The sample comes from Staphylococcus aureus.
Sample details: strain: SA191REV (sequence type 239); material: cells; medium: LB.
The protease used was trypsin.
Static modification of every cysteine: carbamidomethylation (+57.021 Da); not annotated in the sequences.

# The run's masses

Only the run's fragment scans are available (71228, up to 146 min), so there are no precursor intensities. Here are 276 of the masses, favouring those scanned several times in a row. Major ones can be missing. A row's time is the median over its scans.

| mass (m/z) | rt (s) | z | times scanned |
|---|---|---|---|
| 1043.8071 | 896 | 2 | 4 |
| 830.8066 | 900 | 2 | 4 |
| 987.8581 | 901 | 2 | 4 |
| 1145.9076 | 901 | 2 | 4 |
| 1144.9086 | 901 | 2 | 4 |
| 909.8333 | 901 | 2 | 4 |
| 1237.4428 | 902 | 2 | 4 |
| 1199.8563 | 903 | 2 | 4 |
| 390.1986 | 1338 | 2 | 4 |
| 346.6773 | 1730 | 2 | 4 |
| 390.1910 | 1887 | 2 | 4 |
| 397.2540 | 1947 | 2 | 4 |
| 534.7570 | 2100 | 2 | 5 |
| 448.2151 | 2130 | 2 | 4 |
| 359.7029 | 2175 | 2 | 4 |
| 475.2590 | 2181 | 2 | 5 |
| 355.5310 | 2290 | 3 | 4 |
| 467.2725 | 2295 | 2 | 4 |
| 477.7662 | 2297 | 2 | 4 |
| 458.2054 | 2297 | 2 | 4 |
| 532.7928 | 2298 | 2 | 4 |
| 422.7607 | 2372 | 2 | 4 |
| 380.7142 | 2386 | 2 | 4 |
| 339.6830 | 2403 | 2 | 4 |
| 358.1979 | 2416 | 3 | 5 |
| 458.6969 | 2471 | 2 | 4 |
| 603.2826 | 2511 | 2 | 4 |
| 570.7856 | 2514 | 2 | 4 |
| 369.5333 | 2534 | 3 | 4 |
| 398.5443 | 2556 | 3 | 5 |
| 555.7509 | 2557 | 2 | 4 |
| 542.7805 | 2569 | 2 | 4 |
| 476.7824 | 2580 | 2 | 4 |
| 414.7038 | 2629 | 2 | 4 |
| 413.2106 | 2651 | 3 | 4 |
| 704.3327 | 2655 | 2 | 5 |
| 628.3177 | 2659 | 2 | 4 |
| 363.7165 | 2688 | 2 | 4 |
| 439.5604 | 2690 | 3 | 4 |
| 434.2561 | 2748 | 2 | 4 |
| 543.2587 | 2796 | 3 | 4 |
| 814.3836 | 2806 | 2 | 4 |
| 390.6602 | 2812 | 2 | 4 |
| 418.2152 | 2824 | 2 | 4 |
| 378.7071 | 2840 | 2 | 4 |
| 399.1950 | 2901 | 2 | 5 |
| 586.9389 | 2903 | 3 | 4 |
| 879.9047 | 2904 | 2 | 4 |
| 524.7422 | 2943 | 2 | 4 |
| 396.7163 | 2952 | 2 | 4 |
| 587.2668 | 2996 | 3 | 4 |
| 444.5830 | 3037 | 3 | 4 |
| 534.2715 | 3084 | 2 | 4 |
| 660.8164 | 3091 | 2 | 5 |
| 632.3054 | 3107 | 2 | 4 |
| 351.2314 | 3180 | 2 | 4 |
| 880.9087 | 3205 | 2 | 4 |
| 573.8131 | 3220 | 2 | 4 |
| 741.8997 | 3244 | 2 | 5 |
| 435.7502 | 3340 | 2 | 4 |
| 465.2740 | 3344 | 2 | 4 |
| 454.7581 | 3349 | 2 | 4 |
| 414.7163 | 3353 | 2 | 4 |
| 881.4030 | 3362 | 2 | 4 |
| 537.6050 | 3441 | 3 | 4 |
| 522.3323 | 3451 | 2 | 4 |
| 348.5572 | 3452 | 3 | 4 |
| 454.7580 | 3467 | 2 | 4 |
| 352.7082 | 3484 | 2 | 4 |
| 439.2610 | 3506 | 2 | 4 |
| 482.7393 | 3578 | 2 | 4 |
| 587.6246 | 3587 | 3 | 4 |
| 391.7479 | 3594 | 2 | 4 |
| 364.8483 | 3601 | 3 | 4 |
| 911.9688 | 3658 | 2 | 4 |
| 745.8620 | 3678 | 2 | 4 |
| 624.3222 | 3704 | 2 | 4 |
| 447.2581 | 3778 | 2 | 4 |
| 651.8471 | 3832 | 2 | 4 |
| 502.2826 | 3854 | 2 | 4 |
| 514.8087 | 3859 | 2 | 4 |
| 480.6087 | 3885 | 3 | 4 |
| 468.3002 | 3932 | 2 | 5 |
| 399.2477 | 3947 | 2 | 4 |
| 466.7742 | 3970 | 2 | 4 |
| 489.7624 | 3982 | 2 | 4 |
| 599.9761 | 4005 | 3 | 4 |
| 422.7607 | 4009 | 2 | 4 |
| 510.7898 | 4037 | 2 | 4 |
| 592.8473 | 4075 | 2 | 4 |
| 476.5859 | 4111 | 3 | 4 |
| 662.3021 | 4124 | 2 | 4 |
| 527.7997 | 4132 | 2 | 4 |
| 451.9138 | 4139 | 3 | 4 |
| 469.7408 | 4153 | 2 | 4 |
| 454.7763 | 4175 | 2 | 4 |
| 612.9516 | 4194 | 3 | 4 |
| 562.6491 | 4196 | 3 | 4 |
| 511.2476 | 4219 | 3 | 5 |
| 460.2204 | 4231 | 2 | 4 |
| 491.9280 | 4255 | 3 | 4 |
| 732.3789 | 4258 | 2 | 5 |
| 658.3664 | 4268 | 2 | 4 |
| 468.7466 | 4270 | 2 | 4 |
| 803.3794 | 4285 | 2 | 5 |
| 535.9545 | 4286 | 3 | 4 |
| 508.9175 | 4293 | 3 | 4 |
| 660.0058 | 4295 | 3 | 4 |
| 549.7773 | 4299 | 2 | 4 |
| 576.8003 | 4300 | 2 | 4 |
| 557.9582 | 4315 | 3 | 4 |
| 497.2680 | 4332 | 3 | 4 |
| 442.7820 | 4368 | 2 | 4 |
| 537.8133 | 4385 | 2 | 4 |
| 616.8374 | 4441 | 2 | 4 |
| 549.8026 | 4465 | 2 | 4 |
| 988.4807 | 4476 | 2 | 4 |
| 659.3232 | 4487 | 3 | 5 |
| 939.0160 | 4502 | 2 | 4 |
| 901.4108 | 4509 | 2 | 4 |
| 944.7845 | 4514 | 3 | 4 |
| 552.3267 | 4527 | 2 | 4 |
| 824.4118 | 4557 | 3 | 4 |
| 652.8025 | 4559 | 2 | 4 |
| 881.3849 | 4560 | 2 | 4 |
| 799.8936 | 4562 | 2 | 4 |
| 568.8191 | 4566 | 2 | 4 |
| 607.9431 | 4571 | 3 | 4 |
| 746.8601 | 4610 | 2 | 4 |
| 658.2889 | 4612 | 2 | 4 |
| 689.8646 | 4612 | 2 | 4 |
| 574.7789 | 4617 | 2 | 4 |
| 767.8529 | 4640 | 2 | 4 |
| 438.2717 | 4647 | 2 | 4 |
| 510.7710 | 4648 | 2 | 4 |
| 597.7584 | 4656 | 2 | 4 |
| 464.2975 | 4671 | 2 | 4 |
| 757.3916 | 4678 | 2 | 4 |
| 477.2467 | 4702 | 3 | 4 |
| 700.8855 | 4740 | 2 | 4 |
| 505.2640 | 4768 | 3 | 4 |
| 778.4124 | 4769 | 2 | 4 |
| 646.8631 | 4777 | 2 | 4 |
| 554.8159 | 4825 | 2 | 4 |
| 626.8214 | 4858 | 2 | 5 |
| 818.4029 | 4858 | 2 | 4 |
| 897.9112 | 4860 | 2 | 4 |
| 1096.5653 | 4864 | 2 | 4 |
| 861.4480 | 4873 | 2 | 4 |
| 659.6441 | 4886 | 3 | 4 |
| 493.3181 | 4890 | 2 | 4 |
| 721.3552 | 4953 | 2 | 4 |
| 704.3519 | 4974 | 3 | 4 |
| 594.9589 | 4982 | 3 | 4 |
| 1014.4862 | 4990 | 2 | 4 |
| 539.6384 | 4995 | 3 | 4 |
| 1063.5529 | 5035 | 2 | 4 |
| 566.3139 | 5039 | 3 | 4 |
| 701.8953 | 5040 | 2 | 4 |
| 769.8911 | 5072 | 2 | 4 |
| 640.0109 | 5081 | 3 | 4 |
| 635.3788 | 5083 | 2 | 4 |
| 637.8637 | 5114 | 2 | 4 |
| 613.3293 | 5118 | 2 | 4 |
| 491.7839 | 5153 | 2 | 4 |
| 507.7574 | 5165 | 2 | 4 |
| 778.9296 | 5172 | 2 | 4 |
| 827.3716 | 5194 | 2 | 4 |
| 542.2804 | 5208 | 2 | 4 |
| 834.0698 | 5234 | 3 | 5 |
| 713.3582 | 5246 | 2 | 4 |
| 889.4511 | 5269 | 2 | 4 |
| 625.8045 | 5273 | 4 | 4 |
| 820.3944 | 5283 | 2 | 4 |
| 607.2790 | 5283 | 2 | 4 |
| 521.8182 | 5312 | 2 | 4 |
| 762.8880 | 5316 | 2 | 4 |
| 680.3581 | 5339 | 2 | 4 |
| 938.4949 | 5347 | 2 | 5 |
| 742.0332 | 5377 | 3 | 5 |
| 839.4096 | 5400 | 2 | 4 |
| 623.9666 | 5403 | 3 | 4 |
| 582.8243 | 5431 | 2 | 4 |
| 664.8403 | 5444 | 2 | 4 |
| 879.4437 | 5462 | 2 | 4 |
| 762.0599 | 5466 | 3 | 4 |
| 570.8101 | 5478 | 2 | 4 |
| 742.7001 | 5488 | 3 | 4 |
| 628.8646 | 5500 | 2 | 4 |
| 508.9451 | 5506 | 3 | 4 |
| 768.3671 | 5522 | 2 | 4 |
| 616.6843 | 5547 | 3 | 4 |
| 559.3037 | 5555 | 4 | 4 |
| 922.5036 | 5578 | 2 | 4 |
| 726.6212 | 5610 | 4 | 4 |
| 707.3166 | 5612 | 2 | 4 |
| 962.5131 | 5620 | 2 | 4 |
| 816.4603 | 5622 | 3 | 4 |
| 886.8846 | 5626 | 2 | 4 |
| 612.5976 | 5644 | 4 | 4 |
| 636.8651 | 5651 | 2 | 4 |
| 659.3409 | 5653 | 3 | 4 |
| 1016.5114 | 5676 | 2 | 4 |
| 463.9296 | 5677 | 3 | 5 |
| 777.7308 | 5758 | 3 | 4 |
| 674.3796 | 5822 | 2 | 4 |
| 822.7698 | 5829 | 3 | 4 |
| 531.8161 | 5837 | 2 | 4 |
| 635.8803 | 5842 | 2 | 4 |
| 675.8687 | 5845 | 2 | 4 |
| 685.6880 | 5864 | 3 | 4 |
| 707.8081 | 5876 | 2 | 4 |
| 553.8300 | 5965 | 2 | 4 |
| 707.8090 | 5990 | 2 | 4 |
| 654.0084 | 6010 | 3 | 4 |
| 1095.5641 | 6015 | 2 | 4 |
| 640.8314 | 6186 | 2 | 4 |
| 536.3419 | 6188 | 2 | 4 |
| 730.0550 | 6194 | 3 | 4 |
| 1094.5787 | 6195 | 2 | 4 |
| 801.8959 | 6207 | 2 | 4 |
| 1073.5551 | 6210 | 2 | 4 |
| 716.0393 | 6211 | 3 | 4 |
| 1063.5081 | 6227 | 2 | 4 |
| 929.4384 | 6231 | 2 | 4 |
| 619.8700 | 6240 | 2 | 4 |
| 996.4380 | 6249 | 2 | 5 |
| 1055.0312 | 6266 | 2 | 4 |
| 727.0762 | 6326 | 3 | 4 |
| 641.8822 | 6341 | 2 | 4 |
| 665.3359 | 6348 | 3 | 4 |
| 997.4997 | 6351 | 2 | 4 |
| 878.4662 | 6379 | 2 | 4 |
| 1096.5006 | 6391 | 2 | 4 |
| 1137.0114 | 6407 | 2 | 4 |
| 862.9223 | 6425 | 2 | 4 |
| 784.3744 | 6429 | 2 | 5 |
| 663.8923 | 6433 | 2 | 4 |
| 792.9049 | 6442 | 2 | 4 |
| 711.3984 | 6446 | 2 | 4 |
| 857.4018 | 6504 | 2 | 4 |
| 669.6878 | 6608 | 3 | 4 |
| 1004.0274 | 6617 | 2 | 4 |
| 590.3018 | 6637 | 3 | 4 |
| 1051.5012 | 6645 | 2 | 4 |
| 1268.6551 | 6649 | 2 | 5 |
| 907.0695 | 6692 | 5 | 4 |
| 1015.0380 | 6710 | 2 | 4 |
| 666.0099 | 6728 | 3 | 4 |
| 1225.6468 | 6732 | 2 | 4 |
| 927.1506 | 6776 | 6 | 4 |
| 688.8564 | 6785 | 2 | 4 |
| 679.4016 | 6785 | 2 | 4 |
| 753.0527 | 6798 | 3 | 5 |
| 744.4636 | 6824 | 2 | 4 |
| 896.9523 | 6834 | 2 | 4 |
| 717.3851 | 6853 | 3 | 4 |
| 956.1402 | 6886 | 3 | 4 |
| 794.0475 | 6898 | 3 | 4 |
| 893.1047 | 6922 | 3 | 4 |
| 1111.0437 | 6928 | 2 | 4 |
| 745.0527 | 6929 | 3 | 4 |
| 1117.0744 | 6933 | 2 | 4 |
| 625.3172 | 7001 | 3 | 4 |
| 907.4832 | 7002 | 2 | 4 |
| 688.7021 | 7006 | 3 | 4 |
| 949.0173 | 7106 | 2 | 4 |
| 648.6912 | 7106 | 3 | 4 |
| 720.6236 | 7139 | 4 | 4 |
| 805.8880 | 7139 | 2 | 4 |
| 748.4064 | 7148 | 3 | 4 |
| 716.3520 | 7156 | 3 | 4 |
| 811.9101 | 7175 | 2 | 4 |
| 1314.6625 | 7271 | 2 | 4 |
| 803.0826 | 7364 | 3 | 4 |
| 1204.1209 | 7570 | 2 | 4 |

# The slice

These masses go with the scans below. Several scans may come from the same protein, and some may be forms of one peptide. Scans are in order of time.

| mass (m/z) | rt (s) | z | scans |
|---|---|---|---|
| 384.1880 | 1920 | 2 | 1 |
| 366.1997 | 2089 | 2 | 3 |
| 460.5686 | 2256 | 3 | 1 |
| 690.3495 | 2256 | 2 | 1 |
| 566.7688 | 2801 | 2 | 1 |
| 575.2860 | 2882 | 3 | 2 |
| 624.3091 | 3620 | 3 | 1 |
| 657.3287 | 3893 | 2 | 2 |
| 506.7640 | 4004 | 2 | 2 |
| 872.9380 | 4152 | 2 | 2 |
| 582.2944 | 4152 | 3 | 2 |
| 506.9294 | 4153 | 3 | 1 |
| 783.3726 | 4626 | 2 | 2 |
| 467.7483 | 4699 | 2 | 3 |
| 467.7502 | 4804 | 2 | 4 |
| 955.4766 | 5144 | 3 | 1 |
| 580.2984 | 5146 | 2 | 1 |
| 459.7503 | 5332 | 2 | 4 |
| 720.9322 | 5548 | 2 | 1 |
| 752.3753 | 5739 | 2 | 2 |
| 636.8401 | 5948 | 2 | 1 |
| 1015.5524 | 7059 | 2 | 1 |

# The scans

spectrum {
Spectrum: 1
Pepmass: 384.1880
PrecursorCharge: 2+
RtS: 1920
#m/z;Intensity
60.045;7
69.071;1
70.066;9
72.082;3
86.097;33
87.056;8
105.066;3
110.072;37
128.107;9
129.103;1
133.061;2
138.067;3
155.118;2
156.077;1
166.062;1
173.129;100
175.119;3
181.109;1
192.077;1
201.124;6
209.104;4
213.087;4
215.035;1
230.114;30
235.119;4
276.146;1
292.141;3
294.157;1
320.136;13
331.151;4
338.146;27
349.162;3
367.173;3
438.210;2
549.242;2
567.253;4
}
Labelled peaks:
133.061 → y1
230.114 → y2
367.173 → y3
438.210 → y4
567.253 → y5
201.124 → b2
213.087 → y2-NH3
349.162 → y3-H2O
549.242 → y5-H2O
60.045 → a1
173.129 → a2
181.109 → internal AH-CO
209.104 → internal AH
235.119 → internal HP
320.136 → internal EAH-H2O
338.146 → internal EAH
70.066 → imm(P)
86.097 → imm(L/I)
87.056 → imm(N)
110.072 → imm(H)
Interpretation: SIEAHPN
Certainty: 98%
Protein: Probable malate:quinone oxidoreductase 2 (mqo2, P65424)

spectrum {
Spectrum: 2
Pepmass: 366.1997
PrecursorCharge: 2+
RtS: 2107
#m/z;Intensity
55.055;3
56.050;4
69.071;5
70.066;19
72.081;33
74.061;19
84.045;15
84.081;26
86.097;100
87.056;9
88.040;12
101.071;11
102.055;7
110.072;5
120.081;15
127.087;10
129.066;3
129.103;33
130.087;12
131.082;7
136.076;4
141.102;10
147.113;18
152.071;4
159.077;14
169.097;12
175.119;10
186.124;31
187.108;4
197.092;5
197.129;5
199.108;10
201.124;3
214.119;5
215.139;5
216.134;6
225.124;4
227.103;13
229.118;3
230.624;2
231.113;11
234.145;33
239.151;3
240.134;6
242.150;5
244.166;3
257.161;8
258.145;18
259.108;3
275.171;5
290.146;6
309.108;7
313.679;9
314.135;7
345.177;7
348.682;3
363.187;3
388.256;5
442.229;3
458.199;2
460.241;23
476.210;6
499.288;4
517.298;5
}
Labelled peaks:
147.113 → y1
234.145 → y2
363.187 → y3
460.241 → y4
230.624 → y4++
159.077 → b2
129.103 → y1-H2O
130.087 → y1-NH3
216.134 → y2-H2O
345.177 → y3-H2O
442.229 → y4-H2O
74.061 → a1
131.082 → a2
244.166 → a3
314.135 → internal PES
70.066 → imm(P)
84.045 → imm(E-H2O)
84.081 → imm(K-NH3)
86.097 → imm(L/I)
102.055 → imm(E)
Interpretation: TGIPESK
Certainty: 99%
Protein: Probable malate:quinone oxidoreductase 2 (mqo2, P65424)

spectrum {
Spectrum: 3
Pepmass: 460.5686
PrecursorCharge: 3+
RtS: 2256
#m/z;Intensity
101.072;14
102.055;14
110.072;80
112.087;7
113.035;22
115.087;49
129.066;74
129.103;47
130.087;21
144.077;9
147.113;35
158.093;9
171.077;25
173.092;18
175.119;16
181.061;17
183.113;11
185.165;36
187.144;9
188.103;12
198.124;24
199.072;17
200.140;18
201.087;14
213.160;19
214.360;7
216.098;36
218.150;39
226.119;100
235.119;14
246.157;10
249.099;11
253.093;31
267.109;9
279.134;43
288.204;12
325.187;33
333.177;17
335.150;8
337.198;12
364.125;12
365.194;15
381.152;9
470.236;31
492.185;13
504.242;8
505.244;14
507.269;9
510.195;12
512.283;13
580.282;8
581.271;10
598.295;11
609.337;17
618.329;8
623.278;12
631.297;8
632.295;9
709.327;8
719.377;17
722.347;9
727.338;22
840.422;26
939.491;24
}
Labelled peaks:
147.113 → y1
218.150 → y2
333.177 → y3
470.236 → y4
598.295 → y5
727.338 → y6
840.422 → y7
939.491 → y8
216.098 → b2
129.103 → y1-H2O
130.087 → y1-NH3
200.140 → y2-H2O
580.282 → y5-H2O
581.271 → y5-NH3
709.327 → y6-H2O
199.072 → b2-NH3
188.103 → a2
325.187 → internal PQV
381.152 → internal QHD
510.195 → internal EQHD
101.072 → imm(Q)
102.055 → imm(E)
110.072 → imm(H)
Interpretation: TNPQVIEQHDAK
Certainty: 99%
Protein: Probable malate:quinone oxidoreductase 2 (mqo2, P65424)

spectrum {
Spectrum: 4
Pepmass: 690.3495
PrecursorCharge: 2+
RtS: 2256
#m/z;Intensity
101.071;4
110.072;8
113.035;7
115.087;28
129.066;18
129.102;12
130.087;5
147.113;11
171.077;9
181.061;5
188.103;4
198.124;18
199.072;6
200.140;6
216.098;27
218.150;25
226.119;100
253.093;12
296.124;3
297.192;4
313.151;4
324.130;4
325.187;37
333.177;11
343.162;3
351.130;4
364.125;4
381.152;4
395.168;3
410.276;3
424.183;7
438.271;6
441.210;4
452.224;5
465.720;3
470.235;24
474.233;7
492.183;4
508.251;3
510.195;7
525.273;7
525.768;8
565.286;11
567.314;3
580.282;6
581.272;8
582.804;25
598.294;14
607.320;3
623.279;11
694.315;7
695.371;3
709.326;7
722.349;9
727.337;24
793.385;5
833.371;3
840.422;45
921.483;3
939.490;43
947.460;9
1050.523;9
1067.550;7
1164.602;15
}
Same neutral mass as scan 3, in a different charge state and at about the same time. The peaks in common include that scan's y1, y2, y3, y4, y5, y6, y7 and y8.
Labelled peaks:
147.113 → y1
218.150 → y2
333.177 → y3
470.235 → y4
598.294 → y5
727.337 → y6
840.422 → y7
939.490 → y8
1067.550 → y9
1164.602 → y10
582.804 → y10++
216.098 → b2
313.151 → b3
441.210 → b4
129.102 → y1-H2O
130.087 → y1-NH3
200.140 → y2-H2O
452.224 → y4-H2O
580.282 → y5-H2O
581.272 → y5-NH3
709.326 → y6-H2O
921.483 → y8-H2O
1050.523 → y9-NH3
525.273 → y9-H2O++
525.768 → y9-NH3++
199.072 → b2-NH3
296.124 → b3-NH3
424.183 → b4-NH3
188.103 → a2
198.124 → internal PQ-CO
226.119 → internal PQ
253.093 → internal HD
324.130 → internal HDA
325.187 → internal PQV
381.152 → internal QHD
395.168 → internal EQH
438.271 → internal PQVI
508.251 → internal IEQH
510.195 → internal EQHD
567.314 → internal PQVIE
695.371 → internal PQVIEQ
101.071 → imm(Q)
110.072 → imm(H)
Interpretation: TNPQVIEQHDAK
Certainty: 99%
Protein: Probable malate:quinone oxidoreductase 2 (mqo2, P65424)

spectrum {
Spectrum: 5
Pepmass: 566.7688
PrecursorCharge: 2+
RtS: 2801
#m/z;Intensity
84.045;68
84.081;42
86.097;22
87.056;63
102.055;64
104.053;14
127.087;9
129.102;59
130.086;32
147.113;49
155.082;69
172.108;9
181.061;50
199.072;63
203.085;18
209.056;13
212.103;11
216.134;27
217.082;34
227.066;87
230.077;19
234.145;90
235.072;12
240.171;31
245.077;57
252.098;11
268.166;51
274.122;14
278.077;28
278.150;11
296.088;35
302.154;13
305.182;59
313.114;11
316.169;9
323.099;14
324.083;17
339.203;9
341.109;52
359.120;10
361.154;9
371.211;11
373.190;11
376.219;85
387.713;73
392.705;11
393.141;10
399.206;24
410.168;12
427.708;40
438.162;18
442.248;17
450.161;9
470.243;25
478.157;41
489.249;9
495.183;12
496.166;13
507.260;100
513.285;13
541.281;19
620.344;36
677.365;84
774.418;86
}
Labelled peaks:
147.113 → y1
234.145 → y2
305.182 → y3
376.219 → y4
507.260 → y5
620.344 → y6
677.365 → y7
774.418 → y8
387.713 → y8++
245.077 → b2
359.120 → b3
129.102 → y1-H2O
130.086 → y1-NH3
216.134 → y2-H2O
489.249 → y5-H2O
227.066 → b2-H2O
341.109 → b3-H2O
438.162 → b4-H2O
495.183 → b5-H2O
496.166 → b5-NH3
102.055 → a1
217.082 → a2
127.087 → internal PG-CO
155.082 → internal PG
203.085 → internal MA
212.103 → internal NP
230.077 → internal DN
268.166 → internal PGI
274.122 → internal MAA
302.154 → internal GIM
316.169 → internal IMA
361.154 → internal MAAS
373.190 → internal GIMA
399.206 → internal PGIM
470.243 → internal PGIMA
541.281 → internal PGIMAA
84.045 → imm(E-H2O)
84.081 → imm(K-NH3)
86.097 → imm(L/I)
87.056 → imm(N)
104.053 → imm(M)
Interpretation: EDNPGIMAASK
Certainty: 99%
Protein: Probable malate:quinone oxidoreductase 2 (mqo2, P65424)

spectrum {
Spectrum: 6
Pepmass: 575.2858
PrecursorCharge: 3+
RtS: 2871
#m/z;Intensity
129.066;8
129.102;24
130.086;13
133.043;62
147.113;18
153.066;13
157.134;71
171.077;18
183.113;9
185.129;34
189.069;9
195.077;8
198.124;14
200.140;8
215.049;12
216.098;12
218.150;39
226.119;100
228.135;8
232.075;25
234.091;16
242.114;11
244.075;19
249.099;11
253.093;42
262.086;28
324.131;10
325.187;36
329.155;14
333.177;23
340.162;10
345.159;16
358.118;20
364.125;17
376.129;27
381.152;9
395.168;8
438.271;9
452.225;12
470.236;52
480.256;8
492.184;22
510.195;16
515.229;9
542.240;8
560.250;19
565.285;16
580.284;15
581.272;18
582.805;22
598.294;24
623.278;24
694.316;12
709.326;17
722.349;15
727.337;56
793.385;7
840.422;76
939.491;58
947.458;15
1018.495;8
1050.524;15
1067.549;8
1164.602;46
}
Compared with scan 4, the neutral mass is about 344.15 Da heavier. Recurring here: scan 4's y4, y5, y6, y7, y8, y9, y10 and y10++. Moved by the same mass: scan 4's b2 to 560.250 (b5 here).
Labelled peaks:
147.113 → y1
218.150 → y2
333.177 → y3
470.236 → y4
598.294 → y5
727.337 → y6
840.422 → y7
939.491 → y8
1067.549 → y9
1164.602 → y10
582.805 → y10++
185.129 → b2
345.159 → b3
560.250 → b5
129.102 → y1-H2O
130.086 → y1-NH3
200.140 → y2-H2O
452.225 → y4-H2O
580.284 → y5-H2O
581.272 → y5-NH3
709.326 → y6-H2O
1050.524 → y9-NH3
542.240 → b5-H2O
157.134 → a2
198.124 → internal PQ-CO
216.098 → internal TN
226.119 → internal PQ
228.135 → internal QV
232.075 → internal AC
234.091 → internal CT-CO
244.075 → internal CT-H2O
253.093 → internal HD
262.086 → internal CT
324.131 → internal HDA
325.187 → internal PQV
340.162 → internal NPQ
358.118 → internal CTN-H2O
376.129 → internal CTN
381.152 → internal QHD
395.168 → internal EQH
438.271 → internal PQVI
510.195 → internal EQHD
133.043 → imm(C(cam))
Interpretation: LACTNPQVIEQHDAK
Certainty: 99%
Protein: Probable malate:quinone oxidoreductase 2 (mqo2, P65424)

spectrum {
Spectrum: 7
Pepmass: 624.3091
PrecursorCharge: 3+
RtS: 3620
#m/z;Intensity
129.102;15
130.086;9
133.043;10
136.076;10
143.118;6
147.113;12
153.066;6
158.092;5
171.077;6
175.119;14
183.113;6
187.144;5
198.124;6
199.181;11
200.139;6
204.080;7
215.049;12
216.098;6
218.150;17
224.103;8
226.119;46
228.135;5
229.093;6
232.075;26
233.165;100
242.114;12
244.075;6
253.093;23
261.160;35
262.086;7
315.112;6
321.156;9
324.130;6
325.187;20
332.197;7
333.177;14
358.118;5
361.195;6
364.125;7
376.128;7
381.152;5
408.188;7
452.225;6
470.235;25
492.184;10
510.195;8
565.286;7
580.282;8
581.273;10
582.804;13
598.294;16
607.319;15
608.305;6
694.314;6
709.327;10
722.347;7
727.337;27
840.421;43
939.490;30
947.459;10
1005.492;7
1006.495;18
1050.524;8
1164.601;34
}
Against scan 6, the neutral mass is about 147.07 Da heavier. Recurring here: that scan's y3, y4, y5, y6, y7, y8, y10 and y10++. Shifted by that mass: scan 6's b2 to 332.197 (b3 here).
Labelled peaks:
147.113 → y1
218.150 → y2
333.177 → y3
470.235 → y4
598.294 → y5
727.337 → y6
840.421 → y7
939.490 → y8
1164.601 → y10
582.804 → y10++
261.160 → b2
332.197 → b3
129.102 → y1-H2O
130.086 → y1-NH3
200.139 → y2-H2O
452.225 → y4-H2O
580.282 → y5-H2O
581.273 → y5-NH3
709.327 → y6-H2O
1050.524 → y9-NH3
233.165 → a2
198.124 → internal PQ-CO
204.080 → internal AC-CO
216.098 → internal TN
226.119 → internal PQ
228.135 → internal QV
232.075 → internal AC
244.075 → internal CT-H2O
253.093 → internal HD
262.086 → internal CT
324.130 → internal HDA
325.187 → internal PQV
358.118 → internal CTN-H2O
376.128 → internal CTN
381.152 → internal QHD
510.195 → internal EQHD
133.043 → imm(C(cam))
Interpretation: FLACTNPQVIEQHDAK
Certainty: 99%
Protein: Probable malate:quinone oxidoreductase 2 (mqo2, P65424)

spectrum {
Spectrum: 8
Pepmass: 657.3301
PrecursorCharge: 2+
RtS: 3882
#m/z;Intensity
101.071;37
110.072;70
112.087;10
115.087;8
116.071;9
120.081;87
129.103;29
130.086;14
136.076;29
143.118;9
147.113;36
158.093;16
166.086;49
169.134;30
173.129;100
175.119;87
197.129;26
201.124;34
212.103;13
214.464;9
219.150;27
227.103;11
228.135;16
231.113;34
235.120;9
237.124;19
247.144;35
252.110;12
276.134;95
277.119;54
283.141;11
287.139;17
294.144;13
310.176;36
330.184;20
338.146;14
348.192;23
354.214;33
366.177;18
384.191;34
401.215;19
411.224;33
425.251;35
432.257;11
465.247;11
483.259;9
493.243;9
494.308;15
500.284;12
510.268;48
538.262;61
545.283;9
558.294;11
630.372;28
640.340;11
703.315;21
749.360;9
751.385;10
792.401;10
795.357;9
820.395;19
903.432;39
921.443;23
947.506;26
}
Labelled peaks:
166.086 → y1
294.144 → y2
201.124 → b2
538.262 → b5
749.360 → b7
820.395 → b8
921.443 → b9
276.134 → y2-H2O
277.119 → y2-NH3
366.177 → b7-H2O++
903.432 → b9-H2O
173.129 → a2
510.268 → a5
792.401 → a8
283.141 → internal PNA
338.146 → internal EAH
384.191 → internal PNAT
483.259 → internal PNATV
101.071 → imm(Q)
110.072 → imm(H)
120.081 → imm(F)
Interpretation: SIEAHPNATVQF
Certainty: 99%
Protein: Probable malate:quinone oxidoreductase 2 (mqo2, P65424)

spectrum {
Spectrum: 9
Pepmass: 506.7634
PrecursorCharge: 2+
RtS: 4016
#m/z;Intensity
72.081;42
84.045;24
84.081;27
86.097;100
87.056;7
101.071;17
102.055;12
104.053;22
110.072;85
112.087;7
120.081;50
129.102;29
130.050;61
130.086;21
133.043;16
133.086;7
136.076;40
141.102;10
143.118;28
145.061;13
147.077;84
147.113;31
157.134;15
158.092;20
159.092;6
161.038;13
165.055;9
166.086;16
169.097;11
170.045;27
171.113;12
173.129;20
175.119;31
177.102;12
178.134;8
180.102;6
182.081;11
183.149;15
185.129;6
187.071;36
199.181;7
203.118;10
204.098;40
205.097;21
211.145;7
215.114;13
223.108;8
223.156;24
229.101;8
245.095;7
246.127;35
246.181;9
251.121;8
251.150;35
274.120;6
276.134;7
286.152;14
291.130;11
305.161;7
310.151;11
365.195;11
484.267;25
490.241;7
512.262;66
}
Labelled peaks:
147.077 → y1
204.098 → y2
291.130 → y3
251.150 → b2
365.195 → b4
512.262 → b5
305.161 → b6++
130.050 → y1-NH3
187.071 → y2-NH3
223.156 → a2
484.267 → a5
143.118 → internal LG-CO
145.061 → internal SG
171.113 → internal LG
177.102 → internal GF-CO
183.149 → internal PI-CO
205.097 → internal GF
211.145 → internal PI
84.045 → imm(Q-NH3)
86.097 → imm(L/I)
101.071 → imm(Q)
110.072 → imm(H)
120.081 → imm(F)
Interpretation: HLGGFPISGQ
Certainty: 99%
Protein: Probable malate:quinone oxidoreductase 2 (mqo2, P65424)

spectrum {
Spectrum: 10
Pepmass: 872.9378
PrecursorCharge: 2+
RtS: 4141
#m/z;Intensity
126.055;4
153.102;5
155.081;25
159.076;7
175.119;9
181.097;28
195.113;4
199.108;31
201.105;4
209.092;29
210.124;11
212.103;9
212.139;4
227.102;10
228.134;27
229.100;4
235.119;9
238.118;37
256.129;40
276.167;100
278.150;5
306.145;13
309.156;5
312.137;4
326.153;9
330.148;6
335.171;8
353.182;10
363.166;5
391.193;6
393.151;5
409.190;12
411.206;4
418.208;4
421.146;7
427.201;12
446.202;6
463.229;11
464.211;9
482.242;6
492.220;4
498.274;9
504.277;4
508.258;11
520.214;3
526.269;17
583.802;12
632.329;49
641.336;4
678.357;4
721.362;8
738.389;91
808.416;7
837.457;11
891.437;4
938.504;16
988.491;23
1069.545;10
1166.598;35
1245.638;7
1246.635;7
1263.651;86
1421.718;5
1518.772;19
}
Labelled peaks:
175.119 → y1
276.167 → y2
391.193 → y3
504.277 → y4
641.336 → y5
738.389 → y6
837.457 → y7
938.504 → y8
1069.545 → y9
1166.598 → y10
583.802 → y10++
1263.651 → y11
632.329 → y11++
1421.718 → y13
1518.772 → y14
808.416 → y15++
227.102 → b2
721.362 → y6-NH3
526.269 → y9-H2O++
1245.638 → y11-H2O
1246.635 → y11-NH3
209.092 → b2-H2O
306.145 → b3-H2O
363.166 → b4-H2O
464.211 → b5-H2O
199.108 → a2
155.081 → internal PG
159.076 → internal GT
195.113 → internal PP
201.105 → internal PM-CO
229.100 → internal PM
235.119 → internal PH
238.118 → internal PGT-H2O
256.129 → internal PGT
312.137 → internal PMT-H2O
326.153 → internal PPM
330.148 → internal PMT
353.182 → internal PPGT
427.201 → internal TPPM
463.229 → internal PHLD
Interpretation: EPPGTPPMTVPHLDTR
Certainty: 99%
Protein: Probable malate:quinone oxidoreductase 2 (mqo2, P65424)

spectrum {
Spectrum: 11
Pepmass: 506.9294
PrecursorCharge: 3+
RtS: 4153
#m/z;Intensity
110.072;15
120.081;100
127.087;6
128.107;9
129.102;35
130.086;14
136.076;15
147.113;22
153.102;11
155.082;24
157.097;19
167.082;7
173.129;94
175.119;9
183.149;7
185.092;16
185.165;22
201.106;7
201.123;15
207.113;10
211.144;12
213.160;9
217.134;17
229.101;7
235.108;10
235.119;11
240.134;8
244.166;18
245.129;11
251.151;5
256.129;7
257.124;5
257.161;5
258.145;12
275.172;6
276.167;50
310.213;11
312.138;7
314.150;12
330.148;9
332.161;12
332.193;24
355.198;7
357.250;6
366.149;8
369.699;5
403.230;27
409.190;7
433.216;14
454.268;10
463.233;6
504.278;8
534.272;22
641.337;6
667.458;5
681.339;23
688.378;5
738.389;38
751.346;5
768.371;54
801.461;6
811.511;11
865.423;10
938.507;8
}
Compared with scan 10, this peptide measures about 226.09 Da lighter. Shared peaks include scan 10's y1, y2, y4, y5, y6 and y8.
Labelled peaks:
175.119 → y1
276.167 → y2
504.278 → y4
641.337 → y5
738.389 → y6
369.699 → y6++
938.507 → y8
155.082 → b2
256.129 → b3
127.087 → a2
110.072 → imm(H)
Interpretation: PGTPPMTVPHLDTR
Certainty: 99%
Protein: Probable malate:quinone oxidoreductase 2 (mqo2, P65424)

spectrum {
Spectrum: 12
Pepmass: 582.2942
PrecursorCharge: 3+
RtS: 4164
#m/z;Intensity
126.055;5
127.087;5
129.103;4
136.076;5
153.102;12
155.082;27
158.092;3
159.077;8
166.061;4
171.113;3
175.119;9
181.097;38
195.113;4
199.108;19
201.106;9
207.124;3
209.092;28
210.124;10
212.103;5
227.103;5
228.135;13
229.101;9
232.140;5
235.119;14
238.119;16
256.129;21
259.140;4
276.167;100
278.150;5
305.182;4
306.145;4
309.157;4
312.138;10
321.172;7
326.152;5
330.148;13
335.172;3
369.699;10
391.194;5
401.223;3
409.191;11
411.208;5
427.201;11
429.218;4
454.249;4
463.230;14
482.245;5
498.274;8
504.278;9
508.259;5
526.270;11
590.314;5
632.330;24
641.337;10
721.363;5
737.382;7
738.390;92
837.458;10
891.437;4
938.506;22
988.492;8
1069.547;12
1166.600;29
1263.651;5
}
The same neutral mass as scan 10, at another charge and at about the same time. Recurring here: that scan's y5, y6, y7, y8, y9, y10, y11 and y11++.
Labelled peaks:
175.119 → y1
276.167 → y2
391.194 → y3
504.278 → y4
641.337 → y5
321.172 → y5++
738.390 → y6
369.699 → y6++
837.458 → y7
938.506 → y8
1069.547 → y9
1166.600 → y10
1263.651 → y11
632.330 → y11++
227.103 → b2
158.092 → y1-NH3
259.140 → y2-NH3
721.363 → y6-NH3
526.270 → y9-H2O++
209.092 → b2-H2O
306.145 → b3-H2O
199.108 → a2
127.087 → internal PG-CO
155.082 → internal PG
159.077 → internal GT
195.113 → internal PP
201.106 → internal PM-CO
207.124 → internal PH-CO
229.101 → internal PM
235.119 → internal PH
238.119 → internal PGT-H2O
256.129 → internal PGT
312.138 → internal PMT-H2O
326.152 → internal PPM
330.148 → internal PMT
427.201 → internal TPPM
429.218 → internal PMTV
463.230 → internal PHLD
Interpretation: EPPGTPPMTVPHLDTR
Certainty: 99%
Protein: Probable malate:quinone oxidoreductase 2 (mqo2, P65424)

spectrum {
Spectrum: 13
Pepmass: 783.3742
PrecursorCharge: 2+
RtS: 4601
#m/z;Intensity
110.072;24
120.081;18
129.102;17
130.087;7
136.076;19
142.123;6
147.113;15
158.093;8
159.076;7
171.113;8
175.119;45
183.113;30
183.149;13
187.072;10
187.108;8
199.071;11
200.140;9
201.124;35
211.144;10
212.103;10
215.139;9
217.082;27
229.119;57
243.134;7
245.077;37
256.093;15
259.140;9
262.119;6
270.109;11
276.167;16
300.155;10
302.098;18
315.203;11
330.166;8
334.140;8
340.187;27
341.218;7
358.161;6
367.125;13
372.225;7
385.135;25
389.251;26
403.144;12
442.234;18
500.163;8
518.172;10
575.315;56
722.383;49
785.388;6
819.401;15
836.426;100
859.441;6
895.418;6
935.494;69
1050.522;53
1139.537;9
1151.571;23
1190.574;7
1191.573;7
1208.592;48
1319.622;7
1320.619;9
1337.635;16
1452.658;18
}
Labelled peaks:
175.119 → y1
276.167 → y2
389.251 → y3
575.315 → y5
722.383 → y6
836.426 → y7
935.494 → y8
1050.522 → y9
1151.571 → y10
1208.592 → y11
1337.635 → y12
1452.658 → y13
229.119 → b2
358.161 → b3
158.093 → y1-NH3
259.140 → y2-NH3
372.225 → y3-NH3
819.401 → y7-NH3
1190.574 → y11-H2O
1191.573 → y11-NH3
1319.622 → y12-H2O
1320.619 → y12-NH3
201.124 → a2
330.166 → a3
159.076 → internal GT
187.072 → internal EG
199.071 → internal TD-H2O
215.139 → internal LT
217.082 → internal TD
243.134 → internal EL
245.077 → internal DE
262.119 → internal NF
300.155 → internal GEL
302.098 → internal DEG
334.140 → internal FGE
403.144 → internal DEGT
120.081 → imm(F)
Interpretation: IDEGTDVNFGELTR
Certainty: 99%
Protein: Probable malate:quinone oxidoreductase 2 (mqo2, P65424)

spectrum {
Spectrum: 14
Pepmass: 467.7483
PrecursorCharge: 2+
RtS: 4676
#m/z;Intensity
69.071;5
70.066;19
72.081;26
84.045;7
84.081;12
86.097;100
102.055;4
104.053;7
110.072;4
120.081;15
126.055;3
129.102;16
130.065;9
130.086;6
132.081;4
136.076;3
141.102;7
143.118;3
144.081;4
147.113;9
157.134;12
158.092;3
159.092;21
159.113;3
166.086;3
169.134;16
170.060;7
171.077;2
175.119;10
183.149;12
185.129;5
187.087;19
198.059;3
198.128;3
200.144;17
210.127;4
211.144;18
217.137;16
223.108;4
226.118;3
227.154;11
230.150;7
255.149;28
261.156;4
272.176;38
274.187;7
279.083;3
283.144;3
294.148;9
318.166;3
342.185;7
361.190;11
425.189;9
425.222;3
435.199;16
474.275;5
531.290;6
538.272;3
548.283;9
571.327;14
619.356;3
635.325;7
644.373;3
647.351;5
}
Labelled peaks:
147.113 → y1
294.148 → y2
425.189 → y3
538.272 → y4
635.325 → y5
318.166 → y5++
129.102 → y1-H2O
130.086 → y1-NH3
230.150 → y2-CH4SO
361.190 → y3-CH4SO
474.275 → y4-CH4SO
571.327 → y5-CH4SO
272.176 → a2
342.185 → internal PLM
70.066 → imm(P)
84.081 → imm(K-NH3)
86.097 → imm(L/I)
104.053 → imm(M)
159.092 → imm(W)
Interpretation: WIPLMM[Oxidation]K
Certainty: 95%
Protein: Probable malate:quinone oxidoreductase 2 (mqo2, P65424)

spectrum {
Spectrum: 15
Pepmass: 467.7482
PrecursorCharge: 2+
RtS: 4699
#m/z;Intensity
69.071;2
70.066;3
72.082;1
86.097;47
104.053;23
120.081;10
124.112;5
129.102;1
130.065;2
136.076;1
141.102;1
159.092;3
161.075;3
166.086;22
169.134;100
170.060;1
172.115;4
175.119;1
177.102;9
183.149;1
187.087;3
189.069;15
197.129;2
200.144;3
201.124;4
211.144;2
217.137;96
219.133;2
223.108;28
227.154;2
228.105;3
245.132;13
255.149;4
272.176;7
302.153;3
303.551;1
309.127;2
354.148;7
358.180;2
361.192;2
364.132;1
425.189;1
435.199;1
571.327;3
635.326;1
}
Labelled peaks:
425.189 → y3
635.326 → y5
129.102 → y1-H2O
361.192 → y3-CH4SO
571.327 → y5-CH4SO
272.176 → a2
70.066 → imm(P)
86.097 → imm(L/I)
104.053 → imm(M)
159.092 → imm(W)
Interpretation: WIPLM[Oxidation]MK
Certainty: 50%
Also possible: WIPLMM[Oxidation]K - 40%
Protein: Probable malate:quinone oxidoreductase 2 (mqo2, P65424)

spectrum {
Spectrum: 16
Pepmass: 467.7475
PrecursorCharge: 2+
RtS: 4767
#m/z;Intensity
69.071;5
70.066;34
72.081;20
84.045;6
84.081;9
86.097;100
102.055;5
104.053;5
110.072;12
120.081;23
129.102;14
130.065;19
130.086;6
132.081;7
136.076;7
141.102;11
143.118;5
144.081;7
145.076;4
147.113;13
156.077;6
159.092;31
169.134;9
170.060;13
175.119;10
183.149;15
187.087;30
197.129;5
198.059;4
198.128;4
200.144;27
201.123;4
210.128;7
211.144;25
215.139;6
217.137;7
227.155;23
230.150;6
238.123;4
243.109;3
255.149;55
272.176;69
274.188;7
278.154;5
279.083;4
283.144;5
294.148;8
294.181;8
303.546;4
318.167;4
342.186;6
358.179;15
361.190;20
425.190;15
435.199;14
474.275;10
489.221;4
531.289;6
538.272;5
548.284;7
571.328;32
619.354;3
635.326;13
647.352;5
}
Same precursor as scan 14, but 2 min later. Recurring here: that scan's y1, y2, y3, y4, y5 and y5++.
Labelled peaks:
147.113 → y1
294.148 → y2
425.190 → y3
538.272 → y4
635.326 → y5
318.167 → y5++
129.102 → y1-H2O
130.086 → y1-NH3
230.150 → y2-CH4SO
361.190 → y3-CH4SO
474.275 → y4-CH4SO
571.328 → y5-CH4SO
272.176 → a2
342.186 → internal PLM
489.221 → internal PLMM[Oxidation]
70.066 → imm(P)
84.081 → imm(K-NH3)
86.097 → imm(L/I)
104.053 → imm(M)
159.092 → imm(W)
Interpretation: WIPLMM[Oxidation]K
Certainty: 55%
Also possible: WIPLM[Oxidation]MK - 45%
Protein: Probable malate:quinone oxidoreductase 2 (mqo2, P65424)

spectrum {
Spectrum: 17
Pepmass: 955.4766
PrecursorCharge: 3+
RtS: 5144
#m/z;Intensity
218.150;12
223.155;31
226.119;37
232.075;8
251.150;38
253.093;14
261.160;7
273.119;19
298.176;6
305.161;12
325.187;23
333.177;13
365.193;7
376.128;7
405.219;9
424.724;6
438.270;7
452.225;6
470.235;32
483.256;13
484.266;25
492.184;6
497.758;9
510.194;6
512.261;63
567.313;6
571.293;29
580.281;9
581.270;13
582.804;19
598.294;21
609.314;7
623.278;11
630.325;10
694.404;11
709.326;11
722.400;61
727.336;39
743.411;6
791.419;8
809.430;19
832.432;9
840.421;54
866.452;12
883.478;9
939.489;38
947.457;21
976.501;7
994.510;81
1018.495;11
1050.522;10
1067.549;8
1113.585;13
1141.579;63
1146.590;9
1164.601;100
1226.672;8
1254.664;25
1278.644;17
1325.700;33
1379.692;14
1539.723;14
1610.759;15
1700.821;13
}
Relative to scan 7, the neutral mass is about 993.50 Da heavier. Recurring here: scan 7's y3, y4, y5, y6, y7, y8, y10 and y10++. Moved by the same mass: scan 7's b2 to 1254.664 (b12 here), b3 to 1325.700 (b13 here).
Labelled peaks:
218.150 → y2
333.177 → y3
470.235 → y4
598.294 → y5
727.336 → y6
840.421 → y7
939.489 → y8
1067.549 → y9
1164.601 → y10
582.804 → y10++
1278.644 → y11
1379.692 → y12
1539.723 → y13
1610.759 → y14
251.150 → b2
365.193 → b4
512.261 → b5
609.314 → b6
305.161 → b6++
722.400 → b7
809.430 → b8
405.219 → b8++
866.452 → b9
994.510 → b10
497.758 → b10++
1141.579 → b11
571.293 → b11++
1254.664 → b12
1325.700 → b13
1700.821 → b16
452.225 → y4-H2O
580.281 → y5-H2O
581.270 → y5-NH3
709.326 → y6-H2O
1050.522 → y9-NH3
1146.590 → y10-H2O
791.419 → b8-H2O
424.724 → b9-H2O++
976.501 → b10-H2O
223.155 → a2
484.266 → a5
694.404 → a7
1113.585 → a11
1226.672 → a12
226.119 → internal PQ
232.075 → internal AC
253.093 → internal HD
261.160 → internal FL
273.119 → internal SGQ
298.176 → internal PIS
325.187 → internal PQV
376.128 → internal CTN
438.270 → internal PQVI
483.256 → internal PISGQ
510.194 → internal EQHD
567.313 → internal PQVIE
630.325 → internal PISGQF
Interpretation: HLGGFPISGQFLACTNPQVIEQHDAK
Certainty: 99%
Protein: Probable malate:quinone oxidoreductase 2 (mqo2, P65424)

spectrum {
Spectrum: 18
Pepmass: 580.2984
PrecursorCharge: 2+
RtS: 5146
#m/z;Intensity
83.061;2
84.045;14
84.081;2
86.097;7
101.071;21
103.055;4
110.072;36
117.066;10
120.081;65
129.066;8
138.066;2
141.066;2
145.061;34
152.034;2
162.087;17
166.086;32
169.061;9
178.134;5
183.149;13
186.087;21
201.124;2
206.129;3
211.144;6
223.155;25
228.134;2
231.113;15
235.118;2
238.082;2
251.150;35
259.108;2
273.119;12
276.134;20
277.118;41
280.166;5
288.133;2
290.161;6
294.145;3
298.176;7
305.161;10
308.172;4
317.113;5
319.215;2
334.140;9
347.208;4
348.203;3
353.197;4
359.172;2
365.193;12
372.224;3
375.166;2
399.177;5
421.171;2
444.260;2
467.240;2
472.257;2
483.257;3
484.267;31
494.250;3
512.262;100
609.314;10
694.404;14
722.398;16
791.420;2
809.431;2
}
Against scan 9, the neutral mass is about 147.07 Da heavier. Shared peaks include that scan's b2, b4, b5 and b6++. Shifted by that mass: that scan's y1 to 294.145 (y2 here).
Labelled peaks:
166.086 → y1
294.145 → y2
251.150 → b2
308.172 → b3
365.193 → b4
512.262 → b5
609.314 → b6
305.161 → b6++
722.398 → b7
809.431 → b8
276.134 → y2-H2O
277.118 → y2-NH3
334.140 → y3-NH3
421.171 → y4-NH3
290.161 → b3-H2O
494.250 → b5-H2O
791.420 → b8-H2O
223.155 → a2
484.267 → a5
694.404 → a7
117.066 → internal SG-CO
145.061 → internal SG
183.149 → internal PI-CO
186.087 → internal GQ
201.124 → internal IS
211.144 → internal PI
228.134 → internal LGG
273.119 → internal SGQ
280.166 → internal PIS-H2O
298.176 → internal PIS
359.172 → internal GGFP
483.257 → internal PISGQ
84.045 → imm(Q-NH3)
86.097 → imm(L/I)
101.071 → imm(Q)
110.072 → imm(H)
120.081 → imm(F)
Interpretation: HLGGFPISGQF
Certainty: 99%
Protein: Probable malate:quinone oxidoreductase 2 (mqo2, P65424)

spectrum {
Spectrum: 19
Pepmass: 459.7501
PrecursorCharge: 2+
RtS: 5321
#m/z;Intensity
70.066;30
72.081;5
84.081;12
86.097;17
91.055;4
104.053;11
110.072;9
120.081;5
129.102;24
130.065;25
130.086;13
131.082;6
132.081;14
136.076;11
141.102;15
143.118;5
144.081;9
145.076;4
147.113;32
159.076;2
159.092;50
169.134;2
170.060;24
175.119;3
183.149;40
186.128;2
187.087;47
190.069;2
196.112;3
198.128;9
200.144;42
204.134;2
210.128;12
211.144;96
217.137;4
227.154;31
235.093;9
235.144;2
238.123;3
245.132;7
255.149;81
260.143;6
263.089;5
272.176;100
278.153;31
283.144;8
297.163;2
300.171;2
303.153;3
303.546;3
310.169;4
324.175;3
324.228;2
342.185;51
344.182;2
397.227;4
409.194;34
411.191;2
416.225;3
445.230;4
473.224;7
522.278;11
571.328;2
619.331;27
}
Against scan 14, the neutral mass is about 16.00 Da lighter. Recurring here: scan 14's y1. Moved by the same mass, divided by the ion's charge: that scan's y2 to 278.153, y3 to 409.194, y4 to 522.278, y5 to 619.331, y5++ to 310.169.
Labelled peaks:
147.113 → y1
278.153 → y2
409.194 → y3
522.278 → y4
619.331 → y5
310.169 → y5++
300.171 → b2
397.227 → b3
129.102 → y1-H2O
130.086 → y1-NH3
260.143 → y2-H2O
272.176 → a2
324.228 → internal IPL
342.185 → internal PLM
473.224 → internal PLMM
70.066 → imm(P)
84.081 → imm(K-NH3)
86.097 → imm(L/I)
104.053 → imm(M)
159.092 → imm(W)
Interpretation: WIPLMMK
Certainty: 99%
Protein: Probable malate:quinone oxidoreductase 2 (mqo2, P65424)

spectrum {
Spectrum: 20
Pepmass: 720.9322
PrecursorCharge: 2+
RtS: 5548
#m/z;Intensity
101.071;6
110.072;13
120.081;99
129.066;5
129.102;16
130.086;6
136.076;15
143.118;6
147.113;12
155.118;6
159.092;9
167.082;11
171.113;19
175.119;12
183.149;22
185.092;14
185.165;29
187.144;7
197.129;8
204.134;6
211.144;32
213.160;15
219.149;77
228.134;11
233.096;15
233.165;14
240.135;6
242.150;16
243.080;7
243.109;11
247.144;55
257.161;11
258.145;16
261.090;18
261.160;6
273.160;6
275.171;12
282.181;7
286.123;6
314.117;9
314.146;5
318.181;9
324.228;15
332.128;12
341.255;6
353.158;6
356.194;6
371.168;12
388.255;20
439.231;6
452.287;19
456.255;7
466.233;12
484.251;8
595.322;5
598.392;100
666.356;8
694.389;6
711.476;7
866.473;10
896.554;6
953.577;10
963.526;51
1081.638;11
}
Labelled peaks:
147.113 → y1
275.171 → y2
388.255 → y3
598.392 → y5
711.476 → y6
896.554 → y9
953.577 → y10
1081.638 → y12
247.144 → b2
129.102 → y1-H2O
130.086 → y1-NH3
257.161 → y2-H2O
258.145 → y2-NH3
219.149 → a2
129.066 → internal GA
143.118 → internal IG-CO
171.113 → internal IG
183.149 → internal IP-CO
211.144 → internal IP
233.165 → internal FI-CO
242.150 → internal LQ
243.109 → internal GAGG
261.160 → internal FI
282.181 → internal AIP
318.181 → internal FIG
324.228 → internal IPL
452.287 → internal PLLQ
101.071 → imm(Q)
120.081 → imm(F)
Interpretation: VFIGAGGGAIPLLQK
Certainty: 99%
Protein: Probable malate:quinone oxidoreductase 2 (mqo2, P65424)

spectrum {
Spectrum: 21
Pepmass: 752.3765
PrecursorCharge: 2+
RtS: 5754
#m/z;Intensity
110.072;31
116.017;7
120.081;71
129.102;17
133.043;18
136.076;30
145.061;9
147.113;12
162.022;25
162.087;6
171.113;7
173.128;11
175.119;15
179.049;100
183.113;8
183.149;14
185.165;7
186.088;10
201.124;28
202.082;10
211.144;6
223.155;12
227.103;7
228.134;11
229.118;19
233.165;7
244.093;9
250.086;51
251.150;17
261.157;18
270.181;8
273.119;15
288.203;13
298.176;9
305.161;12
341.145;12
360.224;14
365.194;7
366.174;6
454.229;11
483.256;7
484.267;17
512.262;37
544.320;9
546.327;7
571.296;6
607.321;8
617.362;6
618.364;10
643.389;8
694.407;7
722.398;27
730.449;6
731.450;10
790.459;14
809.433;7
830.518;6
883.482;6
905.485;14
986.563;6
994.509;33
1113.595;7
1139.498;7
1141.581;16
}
Against scan 18, this peptide measures about 344.16 Da heavier. Shared peaks include that scan's b2, b4, b5, b7 and b8.
Labelled peaks:
179.049 → y1
250.086 → y2
251.150 → b2
365.194 → b4
512.262 → b5
722.398 → b7
809.433 → b8
994.509 → b10
1141.581 → b11
571.296 → b11++
223.155 → a2
484.267 → a5
694.407 → a7
145.061 → internal SG
171.113 → internal LG
173.128 → internal IS-CO
183.113 → internal IS-H2O
183.149 → internal PI-CO
186.088 → internal GQ
201.124 → internal IS
211.144 → internal PI
228.134 → internal LGG
273.119 → internal SGQ
298.176 → internal PIS
483.256 → internal PISGQ
110.072 → imm(H)
120.081 → imm(F)
133.043 → imm(C(cam))
Interpretation: HLGGFPISGQFLAC
Certainty: 99%
Protein: Probable malate:quinone oxidoreductase 2 (mqo2, P65424)

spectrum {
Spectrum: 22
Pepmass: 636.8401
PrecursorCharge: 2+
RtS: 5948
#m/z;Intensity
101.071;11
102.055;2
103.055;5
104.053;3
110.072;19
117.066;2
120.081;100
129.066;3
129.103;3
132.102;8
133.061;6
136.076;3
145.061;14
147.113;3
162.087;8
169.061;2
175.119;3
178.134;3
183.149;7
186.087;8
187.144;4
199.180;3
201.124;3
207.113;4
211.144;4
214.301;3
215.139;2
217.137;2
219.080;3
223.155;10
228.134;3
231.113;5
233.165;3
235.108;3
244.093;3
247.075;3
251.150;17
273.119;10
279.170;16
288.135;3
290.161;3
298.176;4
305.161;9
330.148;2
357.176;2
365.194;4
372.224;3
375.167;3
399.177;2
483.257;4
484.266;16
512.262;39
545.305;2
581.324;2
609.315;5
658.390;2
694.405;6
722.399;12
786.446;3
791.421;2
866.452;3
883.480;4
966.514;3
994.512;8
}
Against scan 18, the neutral mass is about 113.08 Da heavier. Shared peaks include scan 18's b2, b4, b5, b6, b6++ and b7. Moved by the same mass: that scan's y1 to 279.170 (y2 here).
Labelled peaks:
132.102 → y1
279.170 → y2
251.150 → b2
365.194 → b4
512.262 → b5
609.315 → b6
305.161 → b6++
722.399 → b7
866.452 → b9
994.512 → b10
290.161 → b3-H2O
791.421 → b8-H2O
223.155 → a2
484.266 → a5
694.405 → a7
966.514 → a10
117.066 → internal SG-CO
145.061 → internal SG
183.149 → internal PI-CO
186.087 → internal GQ
201.124 → internal IS
211.144 → internal PI
228.134 → internal LGG
273.119 → internal SGQ
298.176 → internal PIS
483.257 → internal PISGQ
101.071 → imm(Q)
110.072 → imm(H)
120.081 → imm(F)
Interpretation: HLGGFPISGQFL
Certainty: 99%
Protein: Probable malate:quinone oxidoreductase 2 (mqo2, P65424)

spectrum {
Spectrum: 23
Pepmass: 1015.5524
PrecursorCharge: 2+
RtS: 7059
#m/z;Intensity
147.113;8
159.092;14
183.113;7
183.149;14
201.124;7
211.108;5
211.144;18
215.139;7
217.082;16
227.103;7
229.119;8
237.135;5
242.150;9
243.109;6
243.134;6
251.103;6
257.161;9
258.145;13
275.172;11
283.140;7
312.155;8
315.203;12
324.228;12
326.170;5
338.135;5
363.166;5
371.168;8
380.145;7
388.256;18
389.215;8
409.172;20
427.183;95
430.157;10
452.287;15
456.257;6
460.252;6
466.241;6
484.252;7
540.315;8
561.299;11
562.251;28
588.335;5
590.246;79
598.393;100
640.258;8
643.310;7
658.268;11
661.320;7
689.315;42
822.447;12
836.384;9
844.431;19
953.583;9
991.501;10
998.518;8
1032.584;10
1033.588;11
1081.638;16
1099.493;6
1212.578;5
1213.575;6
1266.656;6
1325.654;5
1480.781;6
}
Relative to scan 20, the neutral mass is about 589.24 Da heavier. Shared peaks include that scan's y1, y2, y3, y5, y10 and y12. Shifted by that mass: scan 20's b2 to 836.384 (b7 here).
Labelled peaks:
147.113 → y1
275.172 → y2
388.256 → y3
598.393 → y5
953.583 → y10
1081.638 → y12
211.108 → b2
312.155 → b3
427.183 → b4
590.246 → b5
689.315 → b6
836.384 → b7
257.161 → y2-H2O
258.145 → y2-NH3
409.172 → b4-H2O
183.113 → a2
562.251 → a5
661.320 → a6
183.149 → internal IP-CO
201.124 → internal VT
211.144 → internal IP
217.082 → internal TD
242.150 → internal LQ
243.109 → internal GAGG
324.228 → internal IPL
380.145 → internal TDY
452.287 → internal PLLQ
Interpretation: [Gln->pyro-Glu]-QVTDYVFIGAGGGAIPLLQK
Certainty: 99%
Protein: Probable malate:quinone oxidoreductase 2 (mqo2, P65424)

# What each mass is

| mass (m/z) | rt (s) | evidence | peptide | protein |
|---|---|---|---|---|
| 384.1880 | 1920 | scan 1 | SIEAHPN | mqo2 |
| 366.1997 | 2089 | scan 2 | TGIPESK | mqo2 |
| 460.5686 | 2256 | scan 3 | TNPQVIEQHDAK | mqo2 |
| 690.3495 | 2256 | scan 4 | TNPQVIEQHDAK | mqo2 |
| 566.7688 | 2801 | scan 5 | EDNPGIMAASK | mqo2 |
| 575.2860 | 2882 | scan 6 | LACTNPQVIEQHDAK | mqo2 |
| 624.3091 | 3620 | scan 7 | FLACTNPQVIEQHDAK | mqo2 |
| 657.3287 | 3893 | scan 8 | SIEAHPNATVQF | mqo2 |
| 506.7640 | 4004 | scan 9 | HLGGFPISGQ | mqo2 |
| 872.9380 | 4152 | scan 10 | EPPGTPPMTVPHLDTR | mqo2 |
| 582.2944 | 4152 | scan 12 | EPPGTPPMTVPHLDTR | mqo2 |
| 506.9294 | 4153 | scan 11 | PGTPPMTVPHLDTR | mqo2 |
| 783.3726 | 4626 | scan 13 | IDEGTDVNFGELTR | mqo2 |
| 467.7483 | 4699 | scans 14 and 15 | WIPLMM[Oxidation]K | mqo2 |
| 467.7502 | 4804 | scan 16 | WIPLMM[Oxidation]K (site uncertain) | mqo2 |
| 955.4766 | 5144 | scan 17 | HLGGFPISGQFLACTNPQVIEQHDAK | mqo2 |
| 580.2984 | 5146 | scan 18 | HLGGFPISGQF | mqo2 |
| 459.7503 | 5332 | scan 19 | WIPLMMK | mqo2 |
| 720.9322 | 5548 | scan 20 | VFIGAGGGAIPLLQK | mqo2 |
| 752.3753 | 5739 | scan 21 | HLGGFPISGQFLAC | mqo2 |
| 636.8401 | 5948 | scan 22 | HLGGFPISGQFL | mqo2 |
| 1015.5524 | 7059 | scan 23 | [Gln->pyro-Glu]-QVTDYVFIGAGGGAIPLLQK | mqo2 |

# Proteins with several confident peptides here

- Scans 1, 2, 3, 4, 5, 6, 7, 8, 9, 10, 11, 12, 13, 14, 15, 16, 17, 18, 19, 20, 21, 22 and 23: 18 peptides of Probable malate:quinone oxidoreductase 2 (mqo2, P65424). These scans cover residues 156-162, 165-189, 194-205, 235-287 and 292-307 of its 498 residues.